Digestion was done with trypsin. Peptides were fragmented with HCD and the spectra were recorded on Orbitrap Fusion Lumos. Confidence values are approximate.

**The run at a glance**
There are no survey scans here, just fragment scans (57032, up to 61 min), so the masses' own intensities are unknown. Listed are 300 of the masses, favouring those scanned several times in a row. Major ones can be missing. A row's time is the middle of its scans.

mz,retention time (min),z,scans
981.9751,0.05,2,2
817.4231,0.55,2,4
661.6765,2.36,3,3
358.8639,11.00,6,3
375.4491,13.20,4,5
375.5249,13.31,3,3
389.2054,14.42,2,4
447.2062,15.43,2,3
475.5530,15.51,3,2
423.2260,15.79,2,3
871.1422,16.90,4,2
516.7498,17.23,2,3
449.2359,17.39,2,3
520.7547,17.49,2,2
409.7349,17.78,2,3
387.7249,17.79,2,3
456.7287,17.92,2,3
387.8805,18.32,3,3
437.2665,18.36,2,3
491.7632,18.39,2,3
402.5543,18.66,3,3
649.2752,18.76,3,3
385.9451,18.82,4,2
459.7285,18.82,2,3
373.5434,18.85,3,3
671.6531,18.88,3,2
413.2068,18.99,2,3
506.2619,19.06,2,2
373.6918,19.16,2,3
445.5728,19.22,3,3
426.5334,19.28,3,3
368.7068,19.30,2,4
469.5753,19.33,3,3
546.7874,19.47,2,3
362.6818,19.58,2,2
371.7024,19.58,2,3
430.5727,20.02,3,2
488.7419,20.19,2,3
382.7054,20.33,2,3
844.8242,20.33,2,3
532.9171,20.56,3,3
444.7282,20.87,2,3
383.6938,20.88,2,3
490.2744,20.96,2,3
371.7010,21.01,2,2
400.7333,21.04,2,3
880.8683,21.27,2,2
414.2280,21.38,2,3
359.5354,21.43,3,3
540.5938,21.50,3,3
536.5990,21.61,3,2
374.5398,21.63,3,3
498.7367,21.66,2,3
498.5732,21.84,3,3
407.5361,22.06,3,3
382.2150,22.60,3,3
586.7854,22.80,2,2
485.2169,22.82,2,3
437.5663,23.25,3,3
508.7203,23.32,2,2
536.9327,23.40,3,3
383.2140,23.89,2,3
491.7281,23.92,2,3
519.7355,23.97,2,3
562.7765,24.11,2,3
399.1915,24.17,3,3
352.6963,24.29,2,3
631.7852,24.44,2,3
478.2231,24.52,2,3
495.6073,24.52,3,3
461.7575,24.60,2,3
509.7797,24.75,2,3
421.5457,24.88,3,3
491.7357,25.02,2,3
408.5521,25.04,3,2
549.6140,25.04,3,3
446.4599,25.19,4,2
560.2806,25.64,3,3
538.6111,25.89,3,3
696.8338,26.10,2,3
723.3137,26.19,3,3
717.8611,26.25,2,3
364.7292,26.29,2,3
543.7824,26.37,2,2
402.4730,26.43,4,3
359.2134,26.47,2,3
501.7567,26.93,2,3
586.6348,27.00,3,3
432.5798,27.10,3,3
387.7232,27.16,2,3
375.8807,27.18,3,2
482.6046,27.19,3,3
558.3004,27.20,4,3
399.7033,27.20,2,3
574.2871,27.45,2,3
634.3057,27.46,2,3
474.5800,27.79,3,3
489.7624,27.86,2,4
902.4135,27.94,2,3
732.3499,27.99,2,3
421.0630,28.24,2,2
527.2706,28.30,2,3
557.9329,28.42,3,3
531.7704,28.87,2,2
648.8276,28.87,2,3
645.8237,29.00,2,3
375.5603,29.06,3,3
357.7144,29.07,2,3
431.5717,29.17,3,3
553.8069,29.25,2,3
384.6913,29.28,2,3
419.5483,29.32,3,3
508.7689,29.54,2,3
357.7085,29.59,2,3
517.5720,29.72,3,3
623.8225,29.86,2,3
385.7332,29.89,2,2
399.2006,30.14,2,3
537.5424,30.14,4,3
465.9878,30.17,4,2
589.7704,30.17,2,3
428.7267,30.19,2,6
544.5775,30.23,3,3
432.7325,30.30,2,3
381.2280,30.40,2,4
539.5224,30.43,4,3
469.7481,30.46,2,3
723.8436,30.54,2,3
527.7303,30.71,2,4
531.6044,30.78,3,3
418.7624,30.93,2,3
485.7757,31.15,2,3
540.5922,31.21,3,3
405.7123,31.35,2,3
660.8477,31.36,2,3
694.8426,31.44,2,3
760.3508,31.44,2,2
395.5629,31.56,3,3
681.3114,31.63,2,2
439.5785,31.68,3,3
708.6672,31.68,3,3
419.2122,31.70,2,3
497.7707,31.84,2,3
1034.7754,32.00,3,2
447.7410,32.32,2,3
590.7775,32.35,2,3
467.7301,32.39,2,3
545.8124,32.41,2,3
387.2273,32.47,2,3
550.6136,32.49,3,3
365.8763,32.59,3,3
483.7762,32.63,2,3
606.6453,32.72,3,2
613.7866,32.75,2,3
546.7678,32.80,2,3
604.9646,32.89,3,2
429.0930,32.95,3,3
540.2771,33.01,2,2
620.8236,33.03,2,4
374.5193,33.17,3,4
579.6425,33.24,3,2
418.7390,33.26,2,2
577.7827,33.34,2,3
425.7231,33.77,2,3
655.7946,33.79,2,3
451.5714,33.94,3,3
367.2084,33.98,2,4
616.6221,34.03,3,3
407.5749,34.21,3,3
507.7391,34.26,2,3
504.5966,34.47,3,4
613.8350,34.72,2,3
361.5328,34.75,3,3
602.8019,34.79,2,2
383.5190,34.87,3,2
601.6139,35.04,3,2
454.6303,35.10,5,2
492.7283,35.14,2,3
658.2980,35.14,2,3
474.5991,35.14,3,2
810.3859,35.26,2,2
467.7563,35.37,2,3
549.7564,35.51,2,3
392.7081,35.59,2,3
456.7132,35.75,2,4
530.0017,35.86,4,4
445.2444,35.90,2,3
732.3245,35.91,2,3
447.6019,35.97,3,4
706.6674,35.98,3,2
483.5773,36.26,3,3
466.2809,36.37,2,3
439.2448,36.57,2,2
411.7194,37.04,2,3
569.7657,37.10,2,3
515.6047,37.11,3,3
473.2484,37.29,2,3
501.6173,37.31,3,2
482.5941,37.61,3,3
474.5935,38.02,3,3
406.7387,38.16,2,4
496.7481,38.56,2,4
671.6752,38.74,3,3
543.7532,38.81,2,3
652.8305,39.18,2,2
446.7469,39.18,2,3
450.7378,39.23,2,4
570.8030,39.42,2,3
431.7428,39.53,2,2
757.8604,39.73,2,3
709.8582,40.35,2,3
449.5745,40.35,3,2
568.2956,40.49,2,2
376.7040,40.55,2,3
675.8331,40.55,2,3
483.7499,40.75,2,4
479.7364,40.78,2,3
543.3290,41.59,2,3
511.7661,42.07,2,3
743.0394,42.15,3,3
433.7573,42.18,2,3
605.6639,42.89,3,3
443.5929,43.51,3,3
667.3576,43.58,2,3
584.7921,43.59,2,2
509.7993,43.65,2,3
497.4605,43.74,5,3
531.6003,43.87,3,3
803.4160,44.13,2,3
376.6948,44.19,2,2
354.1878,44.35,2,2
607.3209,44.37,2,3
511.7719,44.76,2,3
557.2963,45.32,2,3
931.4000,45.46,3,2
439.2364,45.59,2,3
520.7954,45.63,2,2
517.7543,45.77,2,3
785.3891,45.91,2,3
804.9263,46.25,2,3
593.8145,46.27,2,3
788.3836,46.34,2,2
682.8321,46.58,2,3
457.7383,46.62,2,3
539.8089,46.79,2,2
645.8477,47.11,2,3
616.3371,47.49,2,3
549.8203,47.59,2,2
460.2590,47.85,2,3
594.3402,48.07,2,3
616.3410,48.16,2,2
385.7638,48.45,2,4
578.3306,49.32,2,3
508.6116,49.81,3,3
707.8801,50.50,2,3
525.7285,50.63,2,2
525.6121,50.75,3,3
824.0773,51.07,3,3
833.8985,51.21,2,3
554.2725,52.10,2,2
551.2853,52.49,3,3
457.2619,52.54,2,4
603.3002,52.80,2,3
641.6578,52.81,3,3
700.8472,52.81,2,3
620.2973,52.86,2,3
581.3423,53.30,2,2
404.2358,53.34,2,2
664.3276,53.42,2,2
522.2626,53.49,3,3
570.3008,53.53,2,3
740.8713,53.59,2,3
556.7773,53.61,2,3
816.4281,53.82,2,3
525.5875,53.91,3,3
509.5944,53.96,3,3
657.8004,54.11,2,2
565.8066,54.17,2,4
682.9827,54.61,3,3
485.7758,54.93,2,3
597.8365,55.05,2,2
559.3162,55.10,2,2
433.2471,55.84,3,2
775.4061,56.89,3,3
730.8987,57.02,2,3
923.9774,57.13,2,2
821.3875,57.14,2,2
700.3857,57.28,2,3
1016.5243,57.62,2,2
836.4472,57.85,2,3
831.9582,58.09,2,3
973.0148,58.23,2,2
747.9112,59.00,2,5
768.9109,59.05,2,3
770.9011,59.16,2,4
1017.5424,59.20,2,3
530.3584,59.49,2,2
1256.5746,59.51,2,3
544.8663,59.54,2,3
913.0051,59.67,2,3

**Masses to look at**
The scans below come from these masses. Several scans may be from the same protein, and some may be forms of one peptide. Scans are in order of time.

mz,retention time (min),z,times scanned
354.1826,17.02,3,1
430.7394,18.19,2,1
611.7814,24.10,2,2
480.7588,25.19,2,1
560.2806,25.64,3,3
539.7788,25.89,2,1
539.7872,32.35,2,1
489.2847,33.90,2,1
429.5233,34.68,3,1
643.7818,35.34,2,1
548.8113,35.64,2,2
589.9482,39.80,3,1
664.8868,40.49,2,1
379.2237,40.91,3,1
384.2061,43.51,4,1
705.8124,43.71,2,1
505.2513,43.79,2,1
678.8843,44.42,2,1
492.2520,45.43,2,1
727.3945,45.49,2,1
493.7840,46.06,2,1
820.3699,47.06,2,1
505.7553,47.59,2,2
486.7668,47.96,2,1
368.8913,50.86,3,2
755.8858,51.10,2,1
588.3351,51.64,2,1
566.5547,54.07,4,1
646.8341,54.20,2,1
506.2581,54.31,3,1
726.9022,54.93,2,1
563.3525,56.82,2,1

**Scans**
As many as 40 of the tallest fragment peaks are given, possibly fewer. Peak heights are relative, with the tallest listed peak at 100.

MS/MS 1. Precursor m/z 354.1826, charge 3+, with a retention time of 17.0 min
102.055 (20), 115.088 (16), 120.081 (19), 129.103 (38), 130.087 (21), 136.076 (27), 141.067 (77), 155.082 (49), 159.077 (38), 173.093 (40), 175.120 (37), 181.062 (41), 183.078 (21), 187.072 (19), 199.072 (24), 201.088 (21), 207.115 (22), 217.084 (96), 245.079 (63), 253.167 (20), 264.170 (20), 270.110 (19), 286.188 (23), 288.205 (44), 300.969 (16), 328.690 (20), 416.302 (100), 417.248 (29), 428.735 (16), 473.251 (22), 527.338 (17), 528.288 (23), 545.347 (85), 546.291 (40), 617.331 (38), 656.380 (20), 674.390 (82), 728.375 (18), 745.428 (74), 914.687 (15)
Ions assigned: 416.302 (y3 +LRK), 545.347 (y4 +E), 674.390 (y5 +E), 745.428 (y6 +A), 187.072 (b2 +AD), 129.103 (y1-H2O), 130.087 (y1-NH3), 286.188 (y2-NH3), 527.338 (y4-H2O), 264.170 (y4-H2O^2+), 656.380 (y5-H2O), 328.690 (y5-H2O^2+), 428.735 (y7-H2O^2+), 159.077 (a2), 102.055 (Imm-E)
Peptide call: ADEAEELRK, very high, 99%

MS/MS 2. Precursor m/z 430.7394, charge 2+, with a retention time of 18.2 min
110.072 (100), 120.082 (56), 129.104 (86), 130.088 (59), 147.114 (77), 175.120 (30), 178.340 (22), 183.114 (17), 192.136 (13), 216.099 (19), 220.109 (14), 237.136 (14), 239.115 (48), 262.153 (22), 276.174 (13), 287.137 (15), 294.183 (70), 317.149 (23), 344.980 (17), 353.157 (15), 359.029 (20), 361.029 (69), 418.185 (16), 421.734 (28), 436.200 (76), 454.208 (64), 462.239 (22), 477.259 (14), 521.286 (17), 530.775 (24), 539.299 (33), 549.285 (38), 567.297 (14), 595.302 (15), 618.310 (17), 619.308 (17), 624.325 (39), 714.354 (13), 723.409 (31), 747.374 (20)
Ions assigned: 147.114 (y1 +K), 294.183 (y2 +F), 723.409 (y6), 239.115 (b2 +HT), 353.157 (b3 +N), 454.208 (b4 +T), 567.297 (b5 +I), 129.104 (y1-H2O), 130.088 (y1-NH3), 276.174 (y2-H2O), 436.200 (b4-H2O), 549.285 (b5-H2O), 539.299 (a5), 421.734 (p-H2O^2+), 216.099 (int TN), 317.149 (int TNT), 110.072 (Imm-H), 120.082 (Imm-F)
Peptide call: HTNTIFK, very high, 99%

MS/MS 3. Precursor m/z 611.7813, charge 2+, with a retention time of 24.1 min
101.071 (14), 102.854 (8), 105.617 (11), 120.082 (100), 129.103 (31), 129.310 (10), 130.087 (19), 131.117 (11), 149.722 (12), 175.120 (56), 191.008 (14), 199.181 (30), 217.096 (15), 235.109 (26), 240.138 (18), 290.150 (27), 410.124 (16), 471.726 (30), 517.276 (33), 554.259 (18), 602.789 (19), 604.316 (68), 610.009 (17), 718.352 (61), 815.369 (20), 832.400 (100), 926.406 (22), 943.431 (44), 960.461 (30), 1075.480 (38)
Ions assigned: 175.120 (y1 +R), 290.150 (y2 +D), 517.276 (y4 +NI), 604.316 (y5 +S), 718.352 (y6 +N), 832.400 (y7 +N), 960.461 (y8 +Q), 1075.480 (y9 +D), 815.369 (y7-NH3), 943.431 (y8-NH3), 471.726 (y8-H2O^2+), 235.109 (a2), 101.071 (Imm-Q), 120.082 (Imm-F)
Peptide call: FDQNNSNIDR, very high, 99%

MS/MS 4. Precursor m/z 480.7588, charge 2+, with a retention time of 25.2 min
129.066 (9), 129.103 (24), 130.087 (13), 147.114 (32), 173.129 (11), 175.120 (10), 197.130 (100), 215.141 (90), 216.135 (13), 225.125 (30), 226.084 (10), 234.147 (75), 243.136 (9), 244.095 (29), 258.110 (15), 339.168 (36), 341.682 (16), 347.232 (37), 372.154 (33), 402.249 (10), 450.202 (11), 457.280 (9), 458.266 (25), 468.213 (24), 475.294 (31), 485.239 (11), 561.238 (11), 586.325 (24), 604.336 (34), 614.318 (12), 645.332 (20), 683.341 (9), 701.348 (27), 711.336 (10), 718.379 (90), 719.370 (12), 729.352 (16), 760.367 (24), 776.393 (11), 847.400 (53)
Ions assigned: 147.114 (y1 +K), 234.147 (y2 +S), 347.232 (y3 +I), 475.294 (y4 +Q), 604.336 (y5 +E), 718.379 (y6 +N), 243.136 (b2 +EL), 129.103 (y1-H2O), 130.087 (y1-NH3), 216.135 (y2-H2O), 457.280 (y4-H2O), 458.266 (y4-NH3), 586.325 (y5-H2O), 701.348 (y6-NH3), 225.125 (b2-H2O), 339.168 (b3-H2O), 468.213 (b4-H2O), 215.141 (a2), 226.084 (int NE-H2O), 244.095 (int NE), 258.110 (int EQ), 372.154 (int NEQ), 485.239 (int LNEQ)
Peptide call: ELNEQISK, very high, 99%

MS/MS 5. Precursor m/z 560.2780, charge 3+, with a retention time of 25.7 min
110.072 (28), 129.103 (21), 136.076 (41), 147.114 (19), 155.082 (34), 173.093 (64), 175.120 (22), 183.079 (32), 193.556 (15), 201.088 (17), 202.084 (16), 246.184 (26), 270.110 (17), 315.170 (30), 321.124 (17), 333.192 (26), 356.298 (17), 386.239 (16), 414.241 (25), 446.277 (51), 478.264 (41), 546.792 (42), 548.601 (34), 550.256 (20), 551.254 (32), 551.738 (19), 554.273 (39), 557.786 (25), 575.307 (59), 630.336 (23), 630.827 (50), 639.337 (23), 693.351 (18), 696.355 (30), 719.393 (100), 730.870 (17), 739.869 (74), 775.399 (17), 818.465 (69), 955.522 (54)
Ions assigned: 175.120 (y1 +R), 333.192 (y3 +TG), 446.277 (y4 +L), 719.393 (y6 +C[+57.0215]I), 818.465 (y7 +V), 955.522 (y8 +H), 478.264 (y8^2+), 546.792 (y9^2+ +H), 575.307 (y10^2+ +G), 639.337 (y11^2+ +Q), 696.355 (y12^2+ +N), 739.869 (y13^2+ +S), 775.399 (y14^2+ +A), 201.088 (b2 +EA), 630.336 (y11-H2O^2+), 630.827 (y11-NH3^2+), 730.870 (y13-H2O^2+), 183.079 (b2-H2O), 270.110 (b3-H2O), 551.738 (b10-H2O^2+), 173.093 (a2), 554.273 (p-H2O^3+), 202.084 (int SN), 110.072 (Imm-H)
Peptide call: EASNQGHHVC[+57.0215]ILTGR, very high, 99%

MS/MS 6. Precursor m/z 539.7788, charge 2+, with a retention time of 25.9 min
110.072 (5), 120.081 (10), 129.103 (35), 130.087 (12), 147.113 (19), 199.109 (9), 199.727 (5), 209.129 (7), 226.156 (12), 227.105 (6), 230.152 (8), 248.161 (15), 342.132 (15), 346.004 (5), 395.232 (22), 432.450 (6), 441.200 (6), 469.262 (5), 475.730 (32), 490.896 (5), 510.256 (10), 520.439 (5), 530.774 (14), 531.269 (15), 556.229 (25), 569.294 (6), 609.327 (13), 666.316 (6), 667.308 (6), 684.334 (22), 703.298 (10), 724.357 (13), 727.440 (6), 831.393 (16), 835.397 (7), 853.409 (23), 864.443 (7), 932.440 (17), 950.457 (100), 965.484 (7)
Ions assigned: 147.113 (y1 +K), 248.161 (y2 +T), 395.232 (y3 +F), 510.256 (y4 +D), 609.327 (y5 +V), 724.357 (y6 +D), 853.409 (y7 +E), 950.457 (y8 +P), 475.730 (y8^2+), 226.156 (b2 +KP), 569.294 (b5 +EDV), 831.393 (b7 +DF), 932.440 (b8 +T), 129.103 (y1-H2O), 130.087 (y1-NH3), 230.152 (y2-H2O), 835.397 (y7-H2O), 209.129 (b2-NH3), 227.105 (b4-NH3^2+), 666.316 (b6-H2O), 530.774 (p-H2O^2+), 531.269 (p-NH3^2+), 342.132 (int PED), 441.200 (int PEDV), 556.229 (int PEDVD), 703.298 (int PEDVDF), 120.081 (Imm-F)
Peptide call: KPEDVDFTK, very high, 99%

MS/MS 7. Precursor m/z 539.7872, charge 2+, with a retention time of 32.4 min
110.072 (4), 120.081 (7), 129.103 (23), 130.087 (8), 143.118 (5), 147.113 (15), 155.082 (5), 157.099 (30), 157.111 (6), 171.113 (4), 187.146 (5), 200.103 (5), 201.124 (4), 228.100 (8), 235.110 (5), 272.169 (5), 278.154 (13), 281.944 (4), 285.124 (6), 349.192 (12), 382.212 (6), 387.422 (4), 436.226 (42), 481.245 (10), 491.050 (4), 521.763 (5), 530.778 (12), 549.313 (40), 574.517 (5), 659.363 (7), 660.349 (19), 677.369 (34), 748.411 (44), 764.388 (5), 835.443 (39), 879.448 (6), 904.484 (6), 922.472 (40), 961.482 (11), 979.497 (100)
Ions assigned: 147.113 (y1 +K), 278.154 (y2 +M), 349.192 (y3 +A), 436.226 (y4 +S), 549.313 (y5 +I), 677.369 (y6 +Q), 748.411 (y7 +A), 835.443 (y8 +S), 922.472 (y9 +S), 979.497 (y10 +G), 157.099 (b2 +VG), 130.087 (y1-NH3), 659.363 (y6-H2O), 660.349 (y6-NH3), 961.482 (y10-H2O), 481.245 (y10-H2O^2+), 129.103 (a2), 530.778 (p-H2O^2+), 200.103 (int AQ), 201.124 (int IS)
Peptide call: VGSSAQISAMK, very high, 99%

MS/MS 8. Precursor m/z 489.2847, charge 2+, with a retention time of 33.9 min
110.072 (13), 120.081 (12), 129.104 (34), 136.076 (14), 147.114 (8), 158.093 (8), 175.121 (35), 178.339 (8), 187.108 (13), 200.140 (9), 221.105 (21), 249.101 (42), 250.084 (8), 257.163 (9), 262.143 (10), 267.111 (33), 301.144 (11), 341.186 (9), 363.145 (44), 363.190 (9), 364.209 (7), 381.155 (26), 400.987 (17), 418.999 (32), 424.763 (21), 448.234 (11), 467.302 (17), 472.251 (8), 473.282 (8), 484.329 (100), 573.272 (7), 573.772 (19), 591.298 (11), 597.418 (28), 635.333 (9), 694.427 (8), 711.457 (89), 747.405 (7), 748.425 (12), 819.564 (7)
Ions assigned: 175.121 (y1 +R), 484.329 (y4 +PIV), 597.418 (y5 +I), 711.457 (y6 +N), 424.763 (y7^2+ +H), 267.111 (b2 +EH), 381.155 (b3 +N), 591.298 (b5 +IP), 158.093 (y1-NH3), 257.163 (y2-NH3), 467.302 (y4-NH3), 694.427 (y6-NH3), 249.101 (b2-H2O), 363.145 (b3-H2O), 110.072 (Imm-H)
Peptide call: EHNIPIVR, very high, 99%

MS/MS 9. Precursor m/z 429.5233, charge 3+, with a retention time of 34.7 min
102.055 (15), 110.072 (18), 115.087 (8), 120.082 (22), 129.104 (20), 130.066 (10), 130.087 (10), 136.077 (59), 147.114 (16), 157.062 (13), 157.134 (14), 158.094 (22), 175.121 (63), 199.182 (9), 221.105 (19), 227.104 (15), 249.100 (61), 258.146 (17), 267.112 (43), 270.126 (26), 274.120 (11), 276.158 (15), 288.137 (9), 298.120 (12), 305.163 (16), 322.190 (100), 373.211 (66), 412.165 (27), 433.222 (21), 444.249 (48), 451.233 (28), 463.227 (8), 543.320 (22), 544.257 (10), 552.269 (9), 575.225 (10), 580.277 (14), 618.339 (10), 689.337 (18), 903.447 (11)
Ions assigned: 175.121 (y1 +R), 322.190 (y2 +F), 451.233 (y3 +E), 580.277 (y4 +E), 267.112 (b2 +EH), 158.094 (y1-NH3), 305.163 (y2-NH3), 433.222 (y3-H2O), 249.100 (b2-H2O), 412.165 (b3-H2O), 575.225 (b4-H2O), 102.055 (a1), 110.072 (Imm-H), 120.082 (Imm-F), 136.077 (Imm-Y)
Peptide call: EHYYNEEFR, very high, 99%

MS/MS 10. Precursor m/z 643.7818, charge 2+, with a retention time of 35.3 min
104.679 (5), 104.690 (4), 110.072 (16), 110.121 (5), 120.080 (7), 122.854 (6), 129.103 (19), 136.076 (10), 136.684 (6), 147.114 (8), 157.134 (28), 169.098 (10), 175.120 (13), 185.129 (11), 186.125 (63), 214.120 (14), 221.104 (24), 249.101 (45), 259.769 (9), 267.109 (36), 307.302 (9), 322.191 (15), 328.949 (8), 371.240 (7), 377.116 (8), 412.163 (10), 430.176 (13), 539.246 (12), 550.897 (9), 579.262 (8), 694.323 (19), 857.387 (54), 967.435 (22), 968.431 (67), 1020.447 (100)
The same neutral mass as scan 9, in a different charge state. The peaks in common include scan 9's b2, y1 and y2.
Ions assigned: 175.120 (y1 +R), 322.191 (y2 +F), 694.323 (y5 +NEE), 857.387 (y6 +Y), 1020.447 (y7 +Y), 579.262 (y8^2+ +H), 267.109 (b2 +EH), 430.176 (b3 +Y), 249.101 (b2-H2O), 412.163 (b3-H2O), 110.072 (Imm-H), 120.080 (Imm-F), 136.076 (Imm-Y)
Peptide call: EHYYNEEFR, very high, 99%

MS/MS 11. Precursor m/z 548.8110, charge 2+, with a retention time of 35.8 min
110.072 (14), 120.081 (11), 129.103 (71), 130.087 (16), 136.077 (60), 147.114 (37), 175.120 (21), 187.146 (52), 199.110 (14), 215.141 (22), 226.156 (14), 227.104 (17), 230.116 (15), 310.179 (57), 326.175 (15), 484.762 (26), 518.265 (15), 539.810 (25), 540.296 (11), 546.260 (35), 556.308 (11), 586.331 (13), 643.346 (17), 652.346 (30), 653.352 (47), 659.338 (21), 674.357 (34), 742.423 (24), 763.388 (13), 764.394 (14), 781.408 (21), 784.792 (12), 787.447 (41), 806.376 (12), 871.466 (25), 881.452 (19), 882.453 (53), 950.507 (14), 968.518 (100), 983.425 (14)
Ions assigned: 147.114 (y1 +K), 310.179 (y2 +Y), 586.331 (y4 +YI), 643.346 (y5 +G), 742.423 (y6 +V), 871.466 (y7 +E), 968.518 (y8 +P), 484.762 (y8^2+), 226.156 (b2 +KP), 674.357 (b6), 787.447 (b7 +I), 950.507 (b8 +Y), 129.103 (y1-H2O), 130.087 (y1-NH3), 539.810 (p-H2O^2+), 540.296 (p-NH3^2+), 199.110 (int PE-CO), 227.104 (int PE), 326.175 (int PEV), 546.260 (int PEVGY), 136.077 (Imm-Y)
Peptide call: KPEVGYIYK, very high, 99%

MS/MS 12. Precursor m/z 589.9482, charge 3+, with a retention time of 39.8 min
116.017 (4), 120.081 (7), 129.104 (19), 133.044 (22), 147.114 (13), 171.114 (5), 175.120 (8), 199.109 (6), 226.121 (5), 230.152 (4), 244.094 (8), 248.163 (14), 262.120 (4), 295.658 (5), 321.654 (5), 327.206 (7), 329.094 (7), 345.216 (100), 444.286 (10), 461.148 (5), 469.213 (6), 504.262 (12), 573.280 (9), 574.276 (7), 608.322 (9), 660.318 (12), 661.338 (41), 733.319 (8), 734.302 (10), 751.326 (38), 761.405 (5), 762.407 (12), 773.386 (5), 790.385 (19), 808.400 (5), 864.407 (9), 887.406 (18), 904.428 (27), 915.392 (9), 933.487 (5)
Ions assigned: 147.114 (y1 +K), 248.163 (y2 +T), 345.216 (y3 +P), 444.286 (y4 +V), 661.338 (y6 +GC[+57.0215]), 790.385 (y7 +E), 904.428 (y8 +N), 504.262 (b5), 751.326 (b7 +SC[+57.0215]), 864.407 (b8 +I), 129.104 (y1-H2O), 230.152 (y2-H2O), 327.206 (y3-H2O), 887.406 (y8-NH3), 226.121 (b2-NH3), 573.280 (b6-H2O), 733.319 (b7-H2O), 734.302 (b7-NH3), 171.114 (int PT-CO), 199.109 (int PT), 244.094 (int NE), 262.120 (int NF), 461.148 (int NEGC[+57.0215]), 120.081 (Imm-F), 133.044 (Imm-C(cam))
Peptide call: KNFGGSC[+57.0215]INEGC[+57.0215]VPTK, very high, 99%

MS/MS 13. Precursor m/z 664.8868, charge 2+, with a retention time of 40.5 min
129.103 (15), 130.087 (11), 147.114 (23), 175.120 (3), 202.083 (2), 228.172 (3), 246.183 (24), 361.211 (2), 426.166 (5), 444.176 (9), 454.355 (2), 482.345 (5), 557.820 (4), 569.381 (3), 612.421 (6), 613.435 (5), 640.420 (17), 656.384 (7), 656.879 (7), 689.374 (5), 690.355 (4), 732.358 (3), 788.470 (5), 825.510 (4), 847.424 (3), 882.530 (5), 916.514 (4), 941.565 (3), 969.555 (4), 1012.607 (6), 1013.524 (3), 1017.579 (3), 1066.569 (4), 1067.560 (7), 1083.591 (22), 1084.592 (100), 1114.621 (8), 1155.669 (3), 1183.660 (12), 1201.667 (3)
Ions assigned: 147.114 (y1 +K), 246.183 (y2 +V), 361.211 (y3 +D), 847.424 (y9), 482.345 (b4), 569.381 (b5 +S), 640.420 (b6 +A), 1083.591 (b11), 129.103 (y1-H2O), 130.087 (y1-NH3), 228.172 (y2-H2O), 1066.569 (b11-NH3), 454.355 (a4), 612.421 (a6), 444.176 (int PSGSD)
Peptide call: RVLISAPSGSDVK, very high, 99%

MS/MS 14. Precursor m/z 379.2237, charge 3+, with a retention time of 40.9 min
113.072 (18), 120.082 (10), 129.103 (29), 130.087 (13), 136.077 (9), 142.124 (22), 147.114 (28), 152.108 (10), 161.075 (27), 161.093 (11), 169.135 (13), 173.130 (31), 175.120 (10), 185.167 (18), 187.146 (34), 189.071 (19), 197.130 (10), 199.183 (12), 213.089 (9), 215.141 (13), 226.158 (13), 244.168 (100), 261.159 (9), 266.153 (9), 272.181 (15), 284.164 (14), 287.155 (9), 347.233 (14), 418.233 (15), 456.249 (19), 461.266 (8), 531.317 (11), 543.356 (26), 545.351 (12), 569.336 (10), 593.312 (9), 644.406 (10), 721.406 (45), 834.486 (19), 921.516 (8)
Ions assigned: 147.114 (y1 +K), 161.093 (y3^2+ +SS), 418.233 (y4 +P), 721.406 (y6 +FR), 834.486 (y7 +L), 921.516 (y8 +S), 461.266 (y8^2+), 215.141 (b2 +LT), 129.103 (y1-H2O), 130.087 (y1-NH3), 197.130 (b2-H2O), 284.164 (b3-H2O), 187.146 (a2), 120.082 (Imm-F)
Peptide call: LTSLFRPSSK, very high, 99%

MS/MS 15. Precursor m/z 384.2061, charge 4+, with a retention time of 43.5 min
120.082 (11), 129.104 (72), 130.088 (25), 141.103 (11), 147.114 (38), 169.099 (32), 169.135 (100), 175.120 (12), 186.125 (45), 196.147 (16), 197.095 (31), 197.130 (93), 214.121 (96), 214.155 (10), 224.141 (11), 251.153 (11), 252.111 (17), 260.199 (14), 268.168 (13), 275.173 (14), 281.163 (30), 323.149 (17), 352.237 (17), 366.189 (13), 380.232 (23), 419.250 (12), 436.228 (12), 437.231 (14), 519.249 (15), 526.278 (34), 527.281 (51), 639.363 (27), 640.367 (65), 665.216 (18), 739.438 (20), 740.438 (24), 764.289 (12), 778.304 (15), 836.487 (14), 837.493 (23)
Ions assigned: 147.114 (y1 +K), 260.199 (y2 +I), 519.249 (y8^2+), 129.104 (y1-H2O), 130.088 (y1-NH3), 224.141 (b2-H2O), 281.163 (b3-H2O), 380.232 (b4-H2O), 214.155 (a2)
Peptide call: QLGVVDC[+57.0215]HDHLIK, high, 90%

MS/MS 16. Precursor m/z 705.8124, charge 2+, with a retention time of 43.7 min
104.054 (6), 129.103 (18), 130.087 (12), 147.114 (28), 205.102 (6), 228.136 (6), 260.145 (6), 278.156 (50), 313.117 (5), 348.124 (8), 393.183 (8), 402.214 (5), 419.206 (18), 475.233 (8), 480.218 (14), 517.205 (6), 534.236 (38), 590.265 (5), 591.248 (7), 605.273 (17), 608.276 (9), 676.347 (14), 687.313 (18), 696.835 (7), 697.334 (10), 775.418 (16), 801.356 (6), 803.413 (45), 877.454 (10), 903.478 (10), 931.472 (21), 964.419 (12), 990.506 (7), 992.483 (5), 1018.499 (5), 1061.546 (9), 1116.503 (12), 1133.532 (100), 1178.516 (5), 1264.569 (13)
Ions assigned: 475.233 (y4), 687.313 (y6 +PD), 801.356 (y7 +N), 964.419 (y8 +Y), 1178.516 (y10 +DV), 348.124 (b3 +TMD), 205.102 (a2), 104.054 (Imm-M)
Peptide call: TMDVYNPDGQDR, high, 90%

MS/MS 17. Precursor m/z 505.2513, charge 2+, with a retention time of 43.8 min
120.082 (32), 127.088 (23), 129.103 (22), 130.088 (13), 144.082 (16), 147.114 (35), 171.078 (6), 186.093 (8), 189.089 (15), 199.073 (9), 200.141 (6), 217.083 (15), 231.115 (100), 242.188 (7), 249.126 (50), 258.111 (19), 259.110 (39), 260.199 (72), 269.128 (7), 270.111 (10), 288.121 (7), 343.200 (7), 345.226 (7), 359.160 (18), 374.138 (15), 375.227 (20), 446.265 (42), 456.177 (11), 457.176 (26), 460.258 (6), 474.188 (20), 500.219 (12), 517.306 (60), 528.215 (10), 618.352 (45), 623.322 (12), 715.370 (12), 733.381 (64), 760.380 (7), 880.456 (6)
Ions assigned: 147.114 (y1 +K), 260.199 (y2 +I), 375.227 (y3 +D), 446.265 (y4 +A), 517.306 (y5 +A), 618.352 (y6 +T), 733.381 (y7 +D), 880.456 (y8 +F), 129.103 (y1-H2O), 130.088 (y1-NH3), 242.188 (y2-H2O), 715.370 (y7-H2O), 259.110 (b2-H2O), 374.138 (b3-H2O), 249.126 (a2), 189.089 (int DT-CO), 199.073 (int DT-H2O), 217.083 (int DT), 258.111 (int AAD), 270.111 (int DTA-H2O), 288.121 (int DTA), 359.160 (int DTAA), 120.082 (Imm-F)
Peptide call: EFDTAADIK, very high, 99%

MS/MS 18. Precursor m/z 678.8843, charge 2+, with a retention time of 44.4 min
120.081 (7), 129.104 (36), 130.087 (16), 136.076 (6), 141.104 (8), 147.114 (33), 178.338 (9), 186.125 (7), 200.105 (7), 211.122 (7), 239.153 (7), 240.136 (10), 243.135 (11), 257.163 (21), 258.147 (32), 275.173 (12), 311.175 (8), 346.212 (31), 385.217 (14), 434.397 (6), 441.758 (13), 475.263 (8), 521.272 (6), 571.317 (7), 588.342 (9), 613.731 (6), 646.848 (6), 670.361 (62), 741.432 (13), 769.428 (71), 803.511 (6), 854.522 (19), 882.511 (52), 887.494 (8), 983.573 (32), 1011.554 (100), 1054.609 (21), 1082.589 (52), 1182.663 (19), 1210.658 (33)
Ions assigned: 147.114 (y1 +K), 275.173 (y2 +Q), 346.212 (y3 +A), 475.263 (y4 +E), 588.342 (y5 +L), 887.494 (y8 +AEV), 670.361 (b6), 769.428 (b7 +V), 385.217 (b7^2+), 882.511 (b8 +L), 441.758 (b8^2+), 1011.554 (b9 +E), 1082.589 (b10 +A), 1210.658 (b11 +Q), 129.104 (y1-H2O), 130.087 (y1-NH3), 257.163 (y2-H2O), 258.147 (y2-NH3), 571.317 (y5-NH3), 211.122 (b2-NH3), 741.432 (a7), 854.522 (a8), 1182.663 (a11), 200.105 (int AQ), 243.135 (int LE)
Peptide call: ARLEAEVLEAQK, very high, 99%

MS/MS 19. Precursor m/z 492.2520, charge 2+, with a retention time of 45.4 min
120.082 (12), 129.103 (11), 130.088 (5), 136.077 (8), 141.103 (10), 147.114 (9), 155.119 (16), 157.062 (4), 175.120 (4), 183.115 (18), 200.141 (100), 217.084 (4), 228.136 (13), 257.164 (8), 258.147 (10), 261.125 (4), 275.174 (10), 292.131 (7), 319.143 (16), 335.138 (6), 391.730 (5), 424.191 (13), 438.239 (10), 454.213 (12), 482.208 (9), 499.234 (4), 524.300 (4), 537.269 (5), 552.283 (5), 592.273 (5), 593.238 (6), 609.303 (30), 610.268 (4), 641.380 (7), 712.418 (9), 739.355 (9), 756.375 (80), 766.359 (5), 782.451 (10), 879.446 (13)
Ions assigned: 147.114 (y1 +K), 275.174 (y2 +Q), 438.239 (y3 +Y), 552.283 (y4 +N), 609.303 (y5 +G), 756.375 (y6 +F), 228.136 (b2 +NI), 129.103 (y1-H2O), 130.088 (y1-NH3), 257.164 (y2-H2O), 258.147 (y2-NH3), 592.273 (y5-NH3), 739.355 (y6-NH3), 200.141 (a2), 292.131 (int YQ), 319.143 (int FGN), 335.138 (int GNY), 482.208 (int FGNY), 120.082 (Imm-F), 136.077 (Imm-Y)
Peptide call: NIFGNYQK, high, 90%

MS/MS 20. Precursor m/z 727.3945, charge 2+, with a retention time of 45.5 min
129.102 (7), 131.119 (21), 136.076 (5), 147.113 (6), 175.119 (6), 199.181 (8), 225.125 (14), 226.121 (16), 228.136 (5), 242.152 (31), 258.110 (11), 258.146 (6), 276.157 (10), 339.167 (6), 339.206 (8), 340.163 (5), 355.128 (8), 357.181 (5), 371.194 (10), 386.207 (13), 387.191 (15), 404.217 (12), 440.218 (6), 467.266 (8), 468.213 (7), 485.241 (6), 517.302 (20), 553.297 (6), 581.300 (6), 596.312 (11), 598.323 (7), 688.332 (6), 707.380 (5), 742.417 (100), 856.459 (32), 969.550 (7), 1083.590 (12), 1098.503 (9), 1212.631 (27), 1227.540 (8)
Ions assigned: 147.113 (y1 +K), 276.157 (y2 +E), 404.217 (y3 +Q), 517.302 (y4 +I), 742.417 (y6 +PQ), 856.459 (y7 +N), 969.550 (y8 +L), 1083.590 (y9 +N), 1212.631 (y10 +E), 242.152 (b2 +LQ), 371.194 (b3 +E), 485.241 (b4 +N), 598.323 (b5 +L), 129.102 (y1-H2O), 258.146 (y2-H2O), 386.207 (y3-H2O), 387.191 (y3-NH3), 225.125 (b2-NH3), 468.213 (b4-NH3), 581.300 (b5-NH3), 226.121 (int PQ), 228.136 (int NL), 258.110 (int QE), 339.167 (int ENL-H2O), 339.206 (int PQI), 340.163 (int NPQ), 357.181 (int ENL), 467.266 (int PQIQ), 596.312 (int PQIQE)
Peptide call: LQENLNPQIQEK, very high, 99%

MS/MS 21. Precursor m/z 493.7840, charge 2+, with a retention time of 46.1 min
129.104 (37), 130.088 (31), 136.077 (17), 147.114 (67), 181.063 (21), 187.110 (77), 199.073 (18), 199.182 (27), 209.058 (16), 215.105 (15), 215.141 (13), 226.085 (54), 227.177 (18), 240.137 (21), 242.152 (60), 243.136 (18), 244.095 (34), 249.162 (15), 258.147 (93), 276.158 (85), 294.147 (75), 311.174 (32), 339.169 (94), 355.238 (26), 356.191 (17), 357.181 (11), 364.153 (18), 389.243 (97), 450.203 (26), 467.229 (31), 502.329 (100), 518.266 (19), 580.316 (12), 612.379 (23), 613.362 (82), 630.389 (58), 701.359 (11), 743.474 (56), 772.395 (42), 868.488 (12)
Ions assigned: 147.114 (y1 +K), 276.158 (y2 +E), 389.243 (y3 +I), 502.329 (y4 +I), 630.389 (y5 +Q), 743.474 (y6 +L), 244.095 (b2 +EN), 357.181 (b3 +L), 129.104 (y1-H2O), 130.088 (y1-NH3), 258.147 (y2-H2O), 612.379 (y5-H2O), 613.362 (y5-NH3), 226.085 (b2-H2O), 339.169 (b3-H2O), 467.229 (b4-H2O), 580.316 (b5-H2O), 199.182 (int II-CO), 215.141 (int IE-CO), 227.177 (int II), 242.152 (int LQ), 243.136 (int IE), 355.238 (int LQI)
Peptide call: ENLQIIEK, very high, 99%

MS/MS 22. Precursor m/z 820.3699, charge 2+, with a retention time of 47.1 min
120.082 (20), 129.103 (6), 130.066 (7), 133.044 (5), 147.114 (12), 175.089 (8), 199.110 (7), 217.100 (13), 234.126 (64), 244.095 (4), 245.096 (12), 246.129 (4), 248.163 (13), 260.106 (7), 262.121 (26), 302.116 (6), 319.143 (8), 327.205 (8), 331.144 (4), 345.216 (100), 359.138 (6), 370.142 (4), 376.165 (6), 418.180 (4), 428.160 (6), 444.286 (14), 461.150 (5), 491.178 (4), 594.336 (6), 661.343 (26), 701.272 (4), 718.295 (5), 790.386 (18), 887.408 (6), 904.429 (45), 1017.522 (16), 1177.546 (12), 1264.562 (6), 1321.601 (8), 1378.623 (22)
Relative to scan 12, this peptide measures about 128.10 Da lighter. The peaks in common include that scan's y1, y2, y3, y4, y6, y7 and y8. Moved by the same mass: scan 12's b5 to 376.165 (b4 here).
Ions assigned: 147.114 (y1 +K), 248.163 (y2 +T), 345.216 (y3 +P), 444.286 (y4 +V), 661.343 (y6 +GC[+57.0215]), 790.386 (y7 +E), 904.429 (y8 +N), 1017.522 (y9 +I), 1177.546 (y10 +C[+57.0215]), 1321.601 (y12 +GS), 1378.623 (y13 +G), 262.121 (b2 +NF), 319.143 (b3 +G), 376.165 (b4 +G), 129.103 (y1-H2O), 327.205 (y3-H2O), 887.408 (y8-NH3), 245.096 (b2-NH3), 302.116 (b3-NH3), 359.138 (b4-NH3), 234.126 (a2), 199.110 (int PT), 244.095 (int NE), 418.180 (int GSC[+57.0215]I), 461.150 (int NEGC[+57.0215]), 120.082 (Imm-F), 133.044 (Imm-C(cam))
Peptide call: NFGGSC[+57.0215]INEGC[+57.0215]VPTK, very high, 99%

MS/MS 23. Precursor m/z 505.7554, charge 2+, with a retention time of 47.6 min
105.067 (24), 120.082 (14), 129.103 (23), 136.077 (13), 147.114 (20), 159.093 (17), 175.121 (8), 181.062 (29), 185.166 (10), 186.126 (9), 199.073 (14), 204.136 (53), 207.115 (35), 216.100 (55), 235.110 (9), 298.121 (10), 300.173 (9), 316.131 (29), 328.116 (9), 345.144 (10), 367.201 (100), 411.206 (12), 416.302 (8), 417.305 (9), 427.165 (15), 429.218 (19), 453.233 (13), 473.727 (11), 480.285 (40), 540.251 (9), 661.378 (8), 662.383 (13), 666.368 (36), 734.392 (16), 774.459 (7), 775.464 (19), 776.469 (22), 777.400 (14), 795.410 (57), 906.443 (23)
Ions assigned: 147.114 (y1 +K), 204.136 (y2 +G), 367.201 (y3 +Y), 480.285 (y4 +L), 666.368 (y5 +W), 795.410 (y6 +E), 216.100 (b2 +SQ), 345.144 (b3 +E), 129.103 (y1-H2O), 186.126 (y2-H2O), 777.400 (y6-H2O), 906.443 (y7-NH3), 453.233 (y7-H2O^2+), 199.073 (b2-NH3), 328.116 (b3-NH3), 298.121 (int EW-H2O), 300.173 (int WL), 316.131 (int EW), 411.206 (int EWL-H2O), 429.218 (int EWL), 136.077 (Imm-Y), 159.093 (Imm-W)
Peptide call: SQEWLYGK, very high, 99%

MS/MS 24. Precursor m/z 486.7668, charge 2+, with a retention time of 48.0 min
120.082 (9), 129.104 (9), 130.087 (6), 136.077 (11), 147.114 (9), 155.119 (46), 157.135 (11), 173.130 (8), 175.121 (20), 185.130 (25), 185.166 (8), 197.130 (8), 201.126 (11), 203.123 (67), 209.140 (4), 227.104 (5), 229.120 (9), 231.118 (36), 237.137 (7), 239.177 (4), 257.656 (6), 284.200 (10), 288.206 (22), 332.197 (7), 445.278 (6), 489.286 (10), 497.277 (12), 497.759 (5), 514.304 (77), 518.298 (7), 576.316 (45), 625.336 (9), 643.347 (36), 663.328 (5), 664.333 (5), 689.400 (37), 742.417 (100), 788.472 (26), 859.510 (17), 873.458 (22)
Ions assigned: 175.121 (y1 +R), 288.206 (y2 +L), 514.304 (y4 +PE), 257.656 (y4^2+), 643.347 (y5 +E), 742.417 (y6 +V), 873.458 (y7 +M), 231.118 (b2 +VM), 497.277 (y4-NH3), 625.336 (y5-H2O), 203.123 (a2), 201.126 (int VE-CO), 227.104 (int EP), 229.120 (int VE)
Peptide call: VMVEPELR, very high, 99%

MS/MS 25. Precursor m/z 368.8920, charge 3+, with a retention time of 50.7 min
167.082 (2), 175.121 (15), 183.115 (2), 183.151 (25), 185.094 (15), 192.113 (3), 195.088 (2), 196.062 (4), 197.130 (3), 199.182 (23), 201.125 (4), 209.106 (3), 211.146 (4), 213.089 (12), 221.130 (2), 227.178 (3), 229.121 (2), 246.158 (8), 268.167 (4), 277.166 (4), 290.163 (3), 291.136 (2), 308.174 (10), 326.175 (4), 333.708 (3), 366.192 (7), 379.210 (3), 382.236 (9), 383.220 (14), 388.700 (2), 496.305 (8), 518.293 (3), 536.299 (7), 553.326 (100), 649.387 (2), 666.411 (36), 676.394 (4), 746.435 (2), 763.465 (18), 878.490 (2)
Ions assigned: 175.121 (y1 +R), 246.158 (y2 +A), 383.220 (y3 +H), 192.113 (y3^2+), 496.305 (y4 +L), 553.326 (y5 +G), 277.166 (y5^2+), 666.411 (y6 +I), 333.708 (y6^2+), 763.465 (y7 +P), 382.236 (y7^2+), 878.490 (y8 +D), 227.178 (b2 +II), 366.192 (y3-NH3), 536.299 (y5-NH3), 649.387 (y6-NH3), 746.435 (y7-NH3), 199.182 (a2), 183.151 (int PI-CO), 185.094 (int DP-CO), 201.125 (int ID-CO), 209.106 (int HA), 211.146 (int PI), 213.089 (int DP), 229.121 (int ID), 268.167 (int PIG), 308.174 (int GLH), 326.175 (int IDP), 379.210 (int GLHA)
Peptide call: IIDPIGLHAR, very high, 99%

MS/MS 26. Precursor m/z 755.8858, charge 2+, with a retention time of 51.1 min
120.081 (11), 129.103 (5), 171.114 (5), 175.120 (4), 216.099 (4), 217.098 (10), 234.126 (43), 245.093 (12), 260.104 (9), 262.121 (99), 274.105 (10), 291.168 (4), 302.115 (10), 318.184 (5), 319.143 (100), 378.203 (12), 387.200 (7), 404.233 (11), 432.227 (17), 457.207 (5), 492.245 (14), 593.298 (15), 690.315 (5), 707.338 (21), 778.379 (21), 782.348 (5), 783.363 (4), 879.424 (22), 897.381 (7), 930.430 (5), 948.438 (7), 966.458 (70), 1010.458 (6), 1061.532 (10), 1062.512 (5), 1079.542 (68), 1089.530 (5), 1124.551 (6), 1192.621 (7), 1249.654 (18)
Ions assigned: 291.168 (y3 +SGK), 378.203 (y4 +S), 492.245 (y5 +N), 593.298 (y6 +T), 707.338 (y7 +N), 778.379 (y8 +A), 879.424 (y9 +T), 966.458 (y10 +S), 1079.542 (y11 +I), 1192.621 (y12 +I), 1249.654 (y13 +G), 262.121 (b2 +NF), 319.143 (b3 +G), 432.227 (b4 +I), 129.103 (y1-H2O), 690.315 (y7-NH3), 948.438 (y10-H2O), 1061.532 (y11-H2O), 1062.512 (y11-NH3), 245.093 (b2-NH3), 302.115 (b3-NH3), 234.126 (a2), 404.233 (a4), 171.114 (int GI), 216.099 (int NT), 318.184 (int FGI), 120.081 (Imm-F)
Peptide call: NFGIISTANTNSSGK, very high, 99%

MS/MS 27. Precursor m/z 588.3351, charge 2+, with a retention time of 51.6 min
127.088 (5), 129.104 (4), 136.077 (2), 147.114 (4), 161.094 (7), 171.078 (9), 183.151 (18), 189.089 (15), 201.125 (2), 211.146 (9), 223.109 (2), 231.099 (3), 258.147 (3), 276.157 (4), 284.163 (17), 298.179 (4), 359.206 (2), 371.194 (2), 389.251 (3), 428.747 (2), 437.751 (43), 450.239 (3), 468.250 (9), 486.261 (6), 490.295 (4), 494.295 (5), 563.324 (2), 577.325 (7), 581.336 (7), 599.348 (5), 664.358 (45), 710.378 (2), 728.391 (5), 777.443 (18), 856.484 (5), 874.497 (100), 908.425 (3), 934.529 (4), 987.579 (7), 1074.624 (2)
Ions assigned: 147.114 (y1 +K), 276.157 (y2 +E), 490.295 (y4 +TI), 577.325 (y5 +S), 664.358 (y6 +S), 777.443 (y7 +I), 874.497 (y8 +P), 437.751 (y8^2+), 987.579 (y9 +L), 494.295 (y9^2+), 1074.624 (y10 +S), 189.089 (b2 +TS), 599.348 (b6), 129.104 (y1-H2O), 258.147 (y2-H2O), 856.484 (y8-H2O), 428.747 (y8-H2O^2+), 171.078 (b2-H2O), 284.163 (b3-H2O), 581.336 (b6-H2O), 161.094 (a2), 183.151 (int LP-CO), 201.125 (int SL), 211.146 (int LP), 298.179 (int SLP), 486.261 (int PISST)
Peptide call: TSLPISSTIEK, very high, 99%

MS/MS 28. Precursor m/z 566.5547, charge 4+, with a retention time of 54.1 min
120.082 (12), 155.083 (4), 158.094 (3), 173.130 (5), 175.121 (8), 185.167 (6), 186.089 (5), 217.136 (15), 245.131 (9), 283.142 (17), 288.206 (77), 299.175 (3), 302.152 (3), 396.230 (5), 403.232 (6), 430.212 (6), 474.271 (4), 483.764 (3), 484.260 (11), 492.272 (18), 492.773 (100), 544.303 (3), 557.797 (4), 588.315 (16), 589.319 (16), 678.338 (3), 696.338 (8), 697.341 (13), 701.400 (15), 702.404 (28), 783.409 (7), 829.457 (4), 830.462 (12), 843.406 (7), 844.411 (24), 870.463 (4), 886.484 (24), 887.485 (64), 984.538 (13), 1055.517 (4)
Ions assigned: 175.121 (y1 +R), 1055.517 (y9), 678.338 (y12^2+ +DGK), 783.409 (y14^2+ +PI), 158.094 (y1-NH3), 185.167 (a2)
Peptide call: VINALGEPIDGKGEIDSEIHR selected as M+1, low, 50%; else another sequence or form, low, 50%

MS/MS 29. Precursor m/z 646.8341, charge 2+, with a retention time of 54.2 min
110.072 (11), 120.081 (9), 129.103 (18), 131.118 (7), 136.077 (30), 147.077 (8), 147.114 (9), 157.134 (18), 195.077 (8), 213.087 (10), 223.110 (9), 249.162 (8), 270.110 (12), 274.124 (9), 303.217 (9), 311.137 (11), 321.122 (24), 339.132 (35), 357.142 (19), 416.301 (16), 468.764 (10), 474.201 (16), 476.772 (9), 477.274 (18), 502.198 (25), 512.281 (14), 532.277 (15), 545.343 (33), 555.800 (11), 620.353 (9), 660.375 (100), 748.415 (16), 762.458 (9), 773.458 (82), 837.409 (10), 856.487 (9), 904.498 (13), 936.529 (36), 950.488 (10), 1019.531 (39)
Ions assigned: 147.114 (y1 +K), 303.217 (y2 +R), 416.301 (y3 +I), 545.343 (y4 +E), 660.375 (y5 +D), 773.458 (y6 +I), 936.529 (y7 +Y), 468.764 (y7^2+), 512.281 (y8^2+ +S), 555.800 (y9^2+ +S), 270.110 (b3 +[-17.0265]-QAS), 357.142 (b4 +S), 129.103 (y1-H2O), 339.132 (b4-H2O), 502.198 (b5-H2O), 136.077 (Imm-Y)
Peptide call: [-17.0265]-QASSYIDEIRK, very high, 99%

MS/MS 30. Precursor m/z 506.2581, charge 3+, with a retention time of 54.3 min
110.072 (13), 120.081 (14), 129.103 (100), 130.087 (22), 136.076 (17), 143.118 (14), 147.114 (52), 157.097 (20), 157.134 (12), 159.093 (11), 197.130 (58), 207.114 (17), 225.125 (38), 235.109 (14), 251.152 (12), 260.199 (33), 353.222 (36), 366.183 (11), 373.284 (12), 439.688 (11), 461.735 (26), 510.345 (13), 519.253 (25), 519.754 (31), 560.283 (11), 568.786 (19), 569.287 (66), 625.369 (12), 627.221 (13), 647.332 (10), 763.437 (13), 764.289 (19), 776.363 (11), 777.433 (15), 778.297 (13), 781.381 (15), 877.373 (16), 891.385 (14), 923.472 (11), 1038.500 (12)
Compared with scan 15, the neutral mass is about 17.04 Da lighter. The peaks in common include scan 15's y1, y2 and y8^2+.
Ions assigned: 147.114 (y1 +K), 260.199 (y2 +I), 373.284 (y3 +L), 510.345 (y4 +H), 625.369 (y5 +D), 461.735 (y7^2+ +C[+57.0215]H), 519.253 (y8^2+ +D), 568.786 (y9^2+ +V), 225.125 (b2 +[-17.0265]-QL), 129.103 (y1-H2O), 130.087 (y1-NH3), 207.114 (b2-H2O), 197.130 (a2), 366.183 (int DHL), 110.072 (Imm-H), 519.754 (y8^2+ isotope)
Peptide call: [-17.0265]-QLGVVDC[+57.0215]HDHLIK, high, 90%

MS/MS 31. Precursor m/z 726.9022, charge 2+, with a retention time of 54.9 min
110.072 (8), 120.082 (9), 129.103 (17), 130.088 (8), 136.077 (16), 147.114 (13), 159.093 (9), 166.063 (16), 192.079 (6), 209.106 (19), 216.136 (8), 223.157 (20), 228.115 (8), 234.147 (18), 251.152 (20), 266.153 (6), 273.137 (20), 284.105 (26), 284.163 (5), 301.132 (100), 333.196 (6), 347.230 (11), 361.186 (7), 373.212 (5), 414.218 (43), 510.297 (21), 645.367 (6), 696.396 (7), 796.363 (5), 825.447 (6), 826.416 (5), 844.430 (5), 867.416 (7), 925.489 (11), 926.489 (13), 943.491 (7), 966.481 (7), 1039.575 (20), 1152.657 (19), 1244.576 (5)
Ions assigned: 147.114 (y1 +K), 234.147 (y2 +S), 347.230 (y3 +L), 510.297 (y4 +Y), 696.396 (y6 +SV), 825.447 (y7 +E), 926.489 (y8 +T), 1039.575 (y9 +L), 1152.657 (y10 +L), 645.367 (y11^2+ +H), 301.132 (b2 +YH), 414.218 (b3 +L), 844.430 (b7), 943.491 (b8 +V), 129.103 (y1-H2O), 130.088 (y1-NH3), 216.136 (y2-H2O), 826.416 (b7-H2O), 925.489 (b8-H2O), 273.137 (a2), 223.157 (int HL-CO), 251.152 (int HL), 110.072 (Imm-H), 136.077 (Imm-Y)
Peptide call: YHLLTESVYLSK, high, 90%

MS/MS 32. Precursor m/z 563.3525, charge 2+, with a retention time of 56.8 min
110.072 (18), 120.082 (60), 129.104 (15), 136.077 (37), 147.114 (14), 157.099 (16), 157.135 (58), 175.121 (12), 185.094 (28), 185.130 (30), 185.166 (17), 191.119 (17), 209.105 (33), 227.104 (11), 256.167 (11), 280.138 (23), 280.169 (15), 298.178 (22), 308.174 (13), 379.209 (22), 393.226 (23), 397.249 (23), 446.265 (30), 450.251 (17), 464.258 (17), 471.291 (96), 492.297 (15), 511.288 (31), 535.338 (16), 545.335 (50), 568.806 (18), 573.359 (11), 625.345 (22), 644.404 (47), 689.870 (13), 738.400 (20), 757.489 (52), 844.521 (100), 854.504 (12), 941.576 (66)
Ions assigned: 147.114 (y1 +K), 446.265 (y4 +GIE), 545.335 (y5 +V), 644.404 (y6 +V), 757.489 (y7 +L), 844.521 (y8 +S), 941.576 (y9 +P), 471.291 (y9^2+), 185.130 (b2 +AL), 129.104 (y1-H2O), 157.135 (a2), 157.099 (int VG), 185.094 (int PS), 256.167 (int VVG), 280.169 (int LPS-H2O), 298.178 (int LPS), 397.249 (int PSLV)
Peptide call: ALPSLVVGIEK, very high, 99%

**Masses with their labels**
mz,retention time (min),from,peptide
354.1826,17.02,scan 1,ADEAEELRK
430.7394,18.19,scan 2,HTNTIFK
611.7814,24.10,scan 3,FDQNNSNIDR
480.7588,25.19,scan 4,ELNEQISK
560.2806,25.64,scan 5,EASNQGHHVC[+57.0215]ILTGR
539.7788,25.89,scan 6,KPEDVDFTK
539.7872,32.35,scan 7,VGSSAQISAMK
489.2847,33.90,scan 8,EHNIPIVR
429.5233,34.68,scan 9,EHYYNEEFR
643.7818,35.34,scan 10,EHYYNEEFR
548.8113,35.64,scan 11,KPEVGYIYK
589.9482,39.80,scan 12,KNFGGSC[+57.0215]INEGC[+57.0215]VPTK
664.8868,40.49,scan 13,RVLISAPSGSDVK
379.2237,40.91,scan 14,LTSLFRPSSK
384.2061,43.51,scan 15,QLGVVDC[+57.0215]HDHLIK
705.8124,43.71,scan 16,TMDVYNPDGQDR
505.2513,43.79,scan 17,EFDTAADIK
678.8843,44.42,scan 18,ARLEAEVLEAQK
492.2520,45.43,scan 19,NIFGNYQK
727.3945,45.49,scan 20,LQENLNPQIQEK
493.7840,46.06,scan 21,ENLQIIEK
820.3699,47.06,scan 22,NFGGSC[+57.0215]INEGC[+57.0215]VPTK
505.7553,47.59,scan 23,SQEWLYGK
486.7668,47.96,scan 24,VMVEPELR
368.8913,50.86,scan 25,IIDPIGLHAR
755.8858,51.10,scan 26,NFGIISTANTNSSGK
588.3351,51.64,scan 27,TSLPISSTIEK
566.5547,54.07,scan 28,VINALGEPIDGKGEIDSEIHR selected as M+1 (only a guess)
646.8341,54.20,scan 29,[-17.0265]-QASSYIDEIRK
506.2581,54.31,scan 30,[-17.0265]-QLGVVDC[+57.0215]HDHLIK
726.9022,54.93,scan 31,YHLLTESVYLSK
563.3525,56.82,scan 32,ALPSLVVGIEK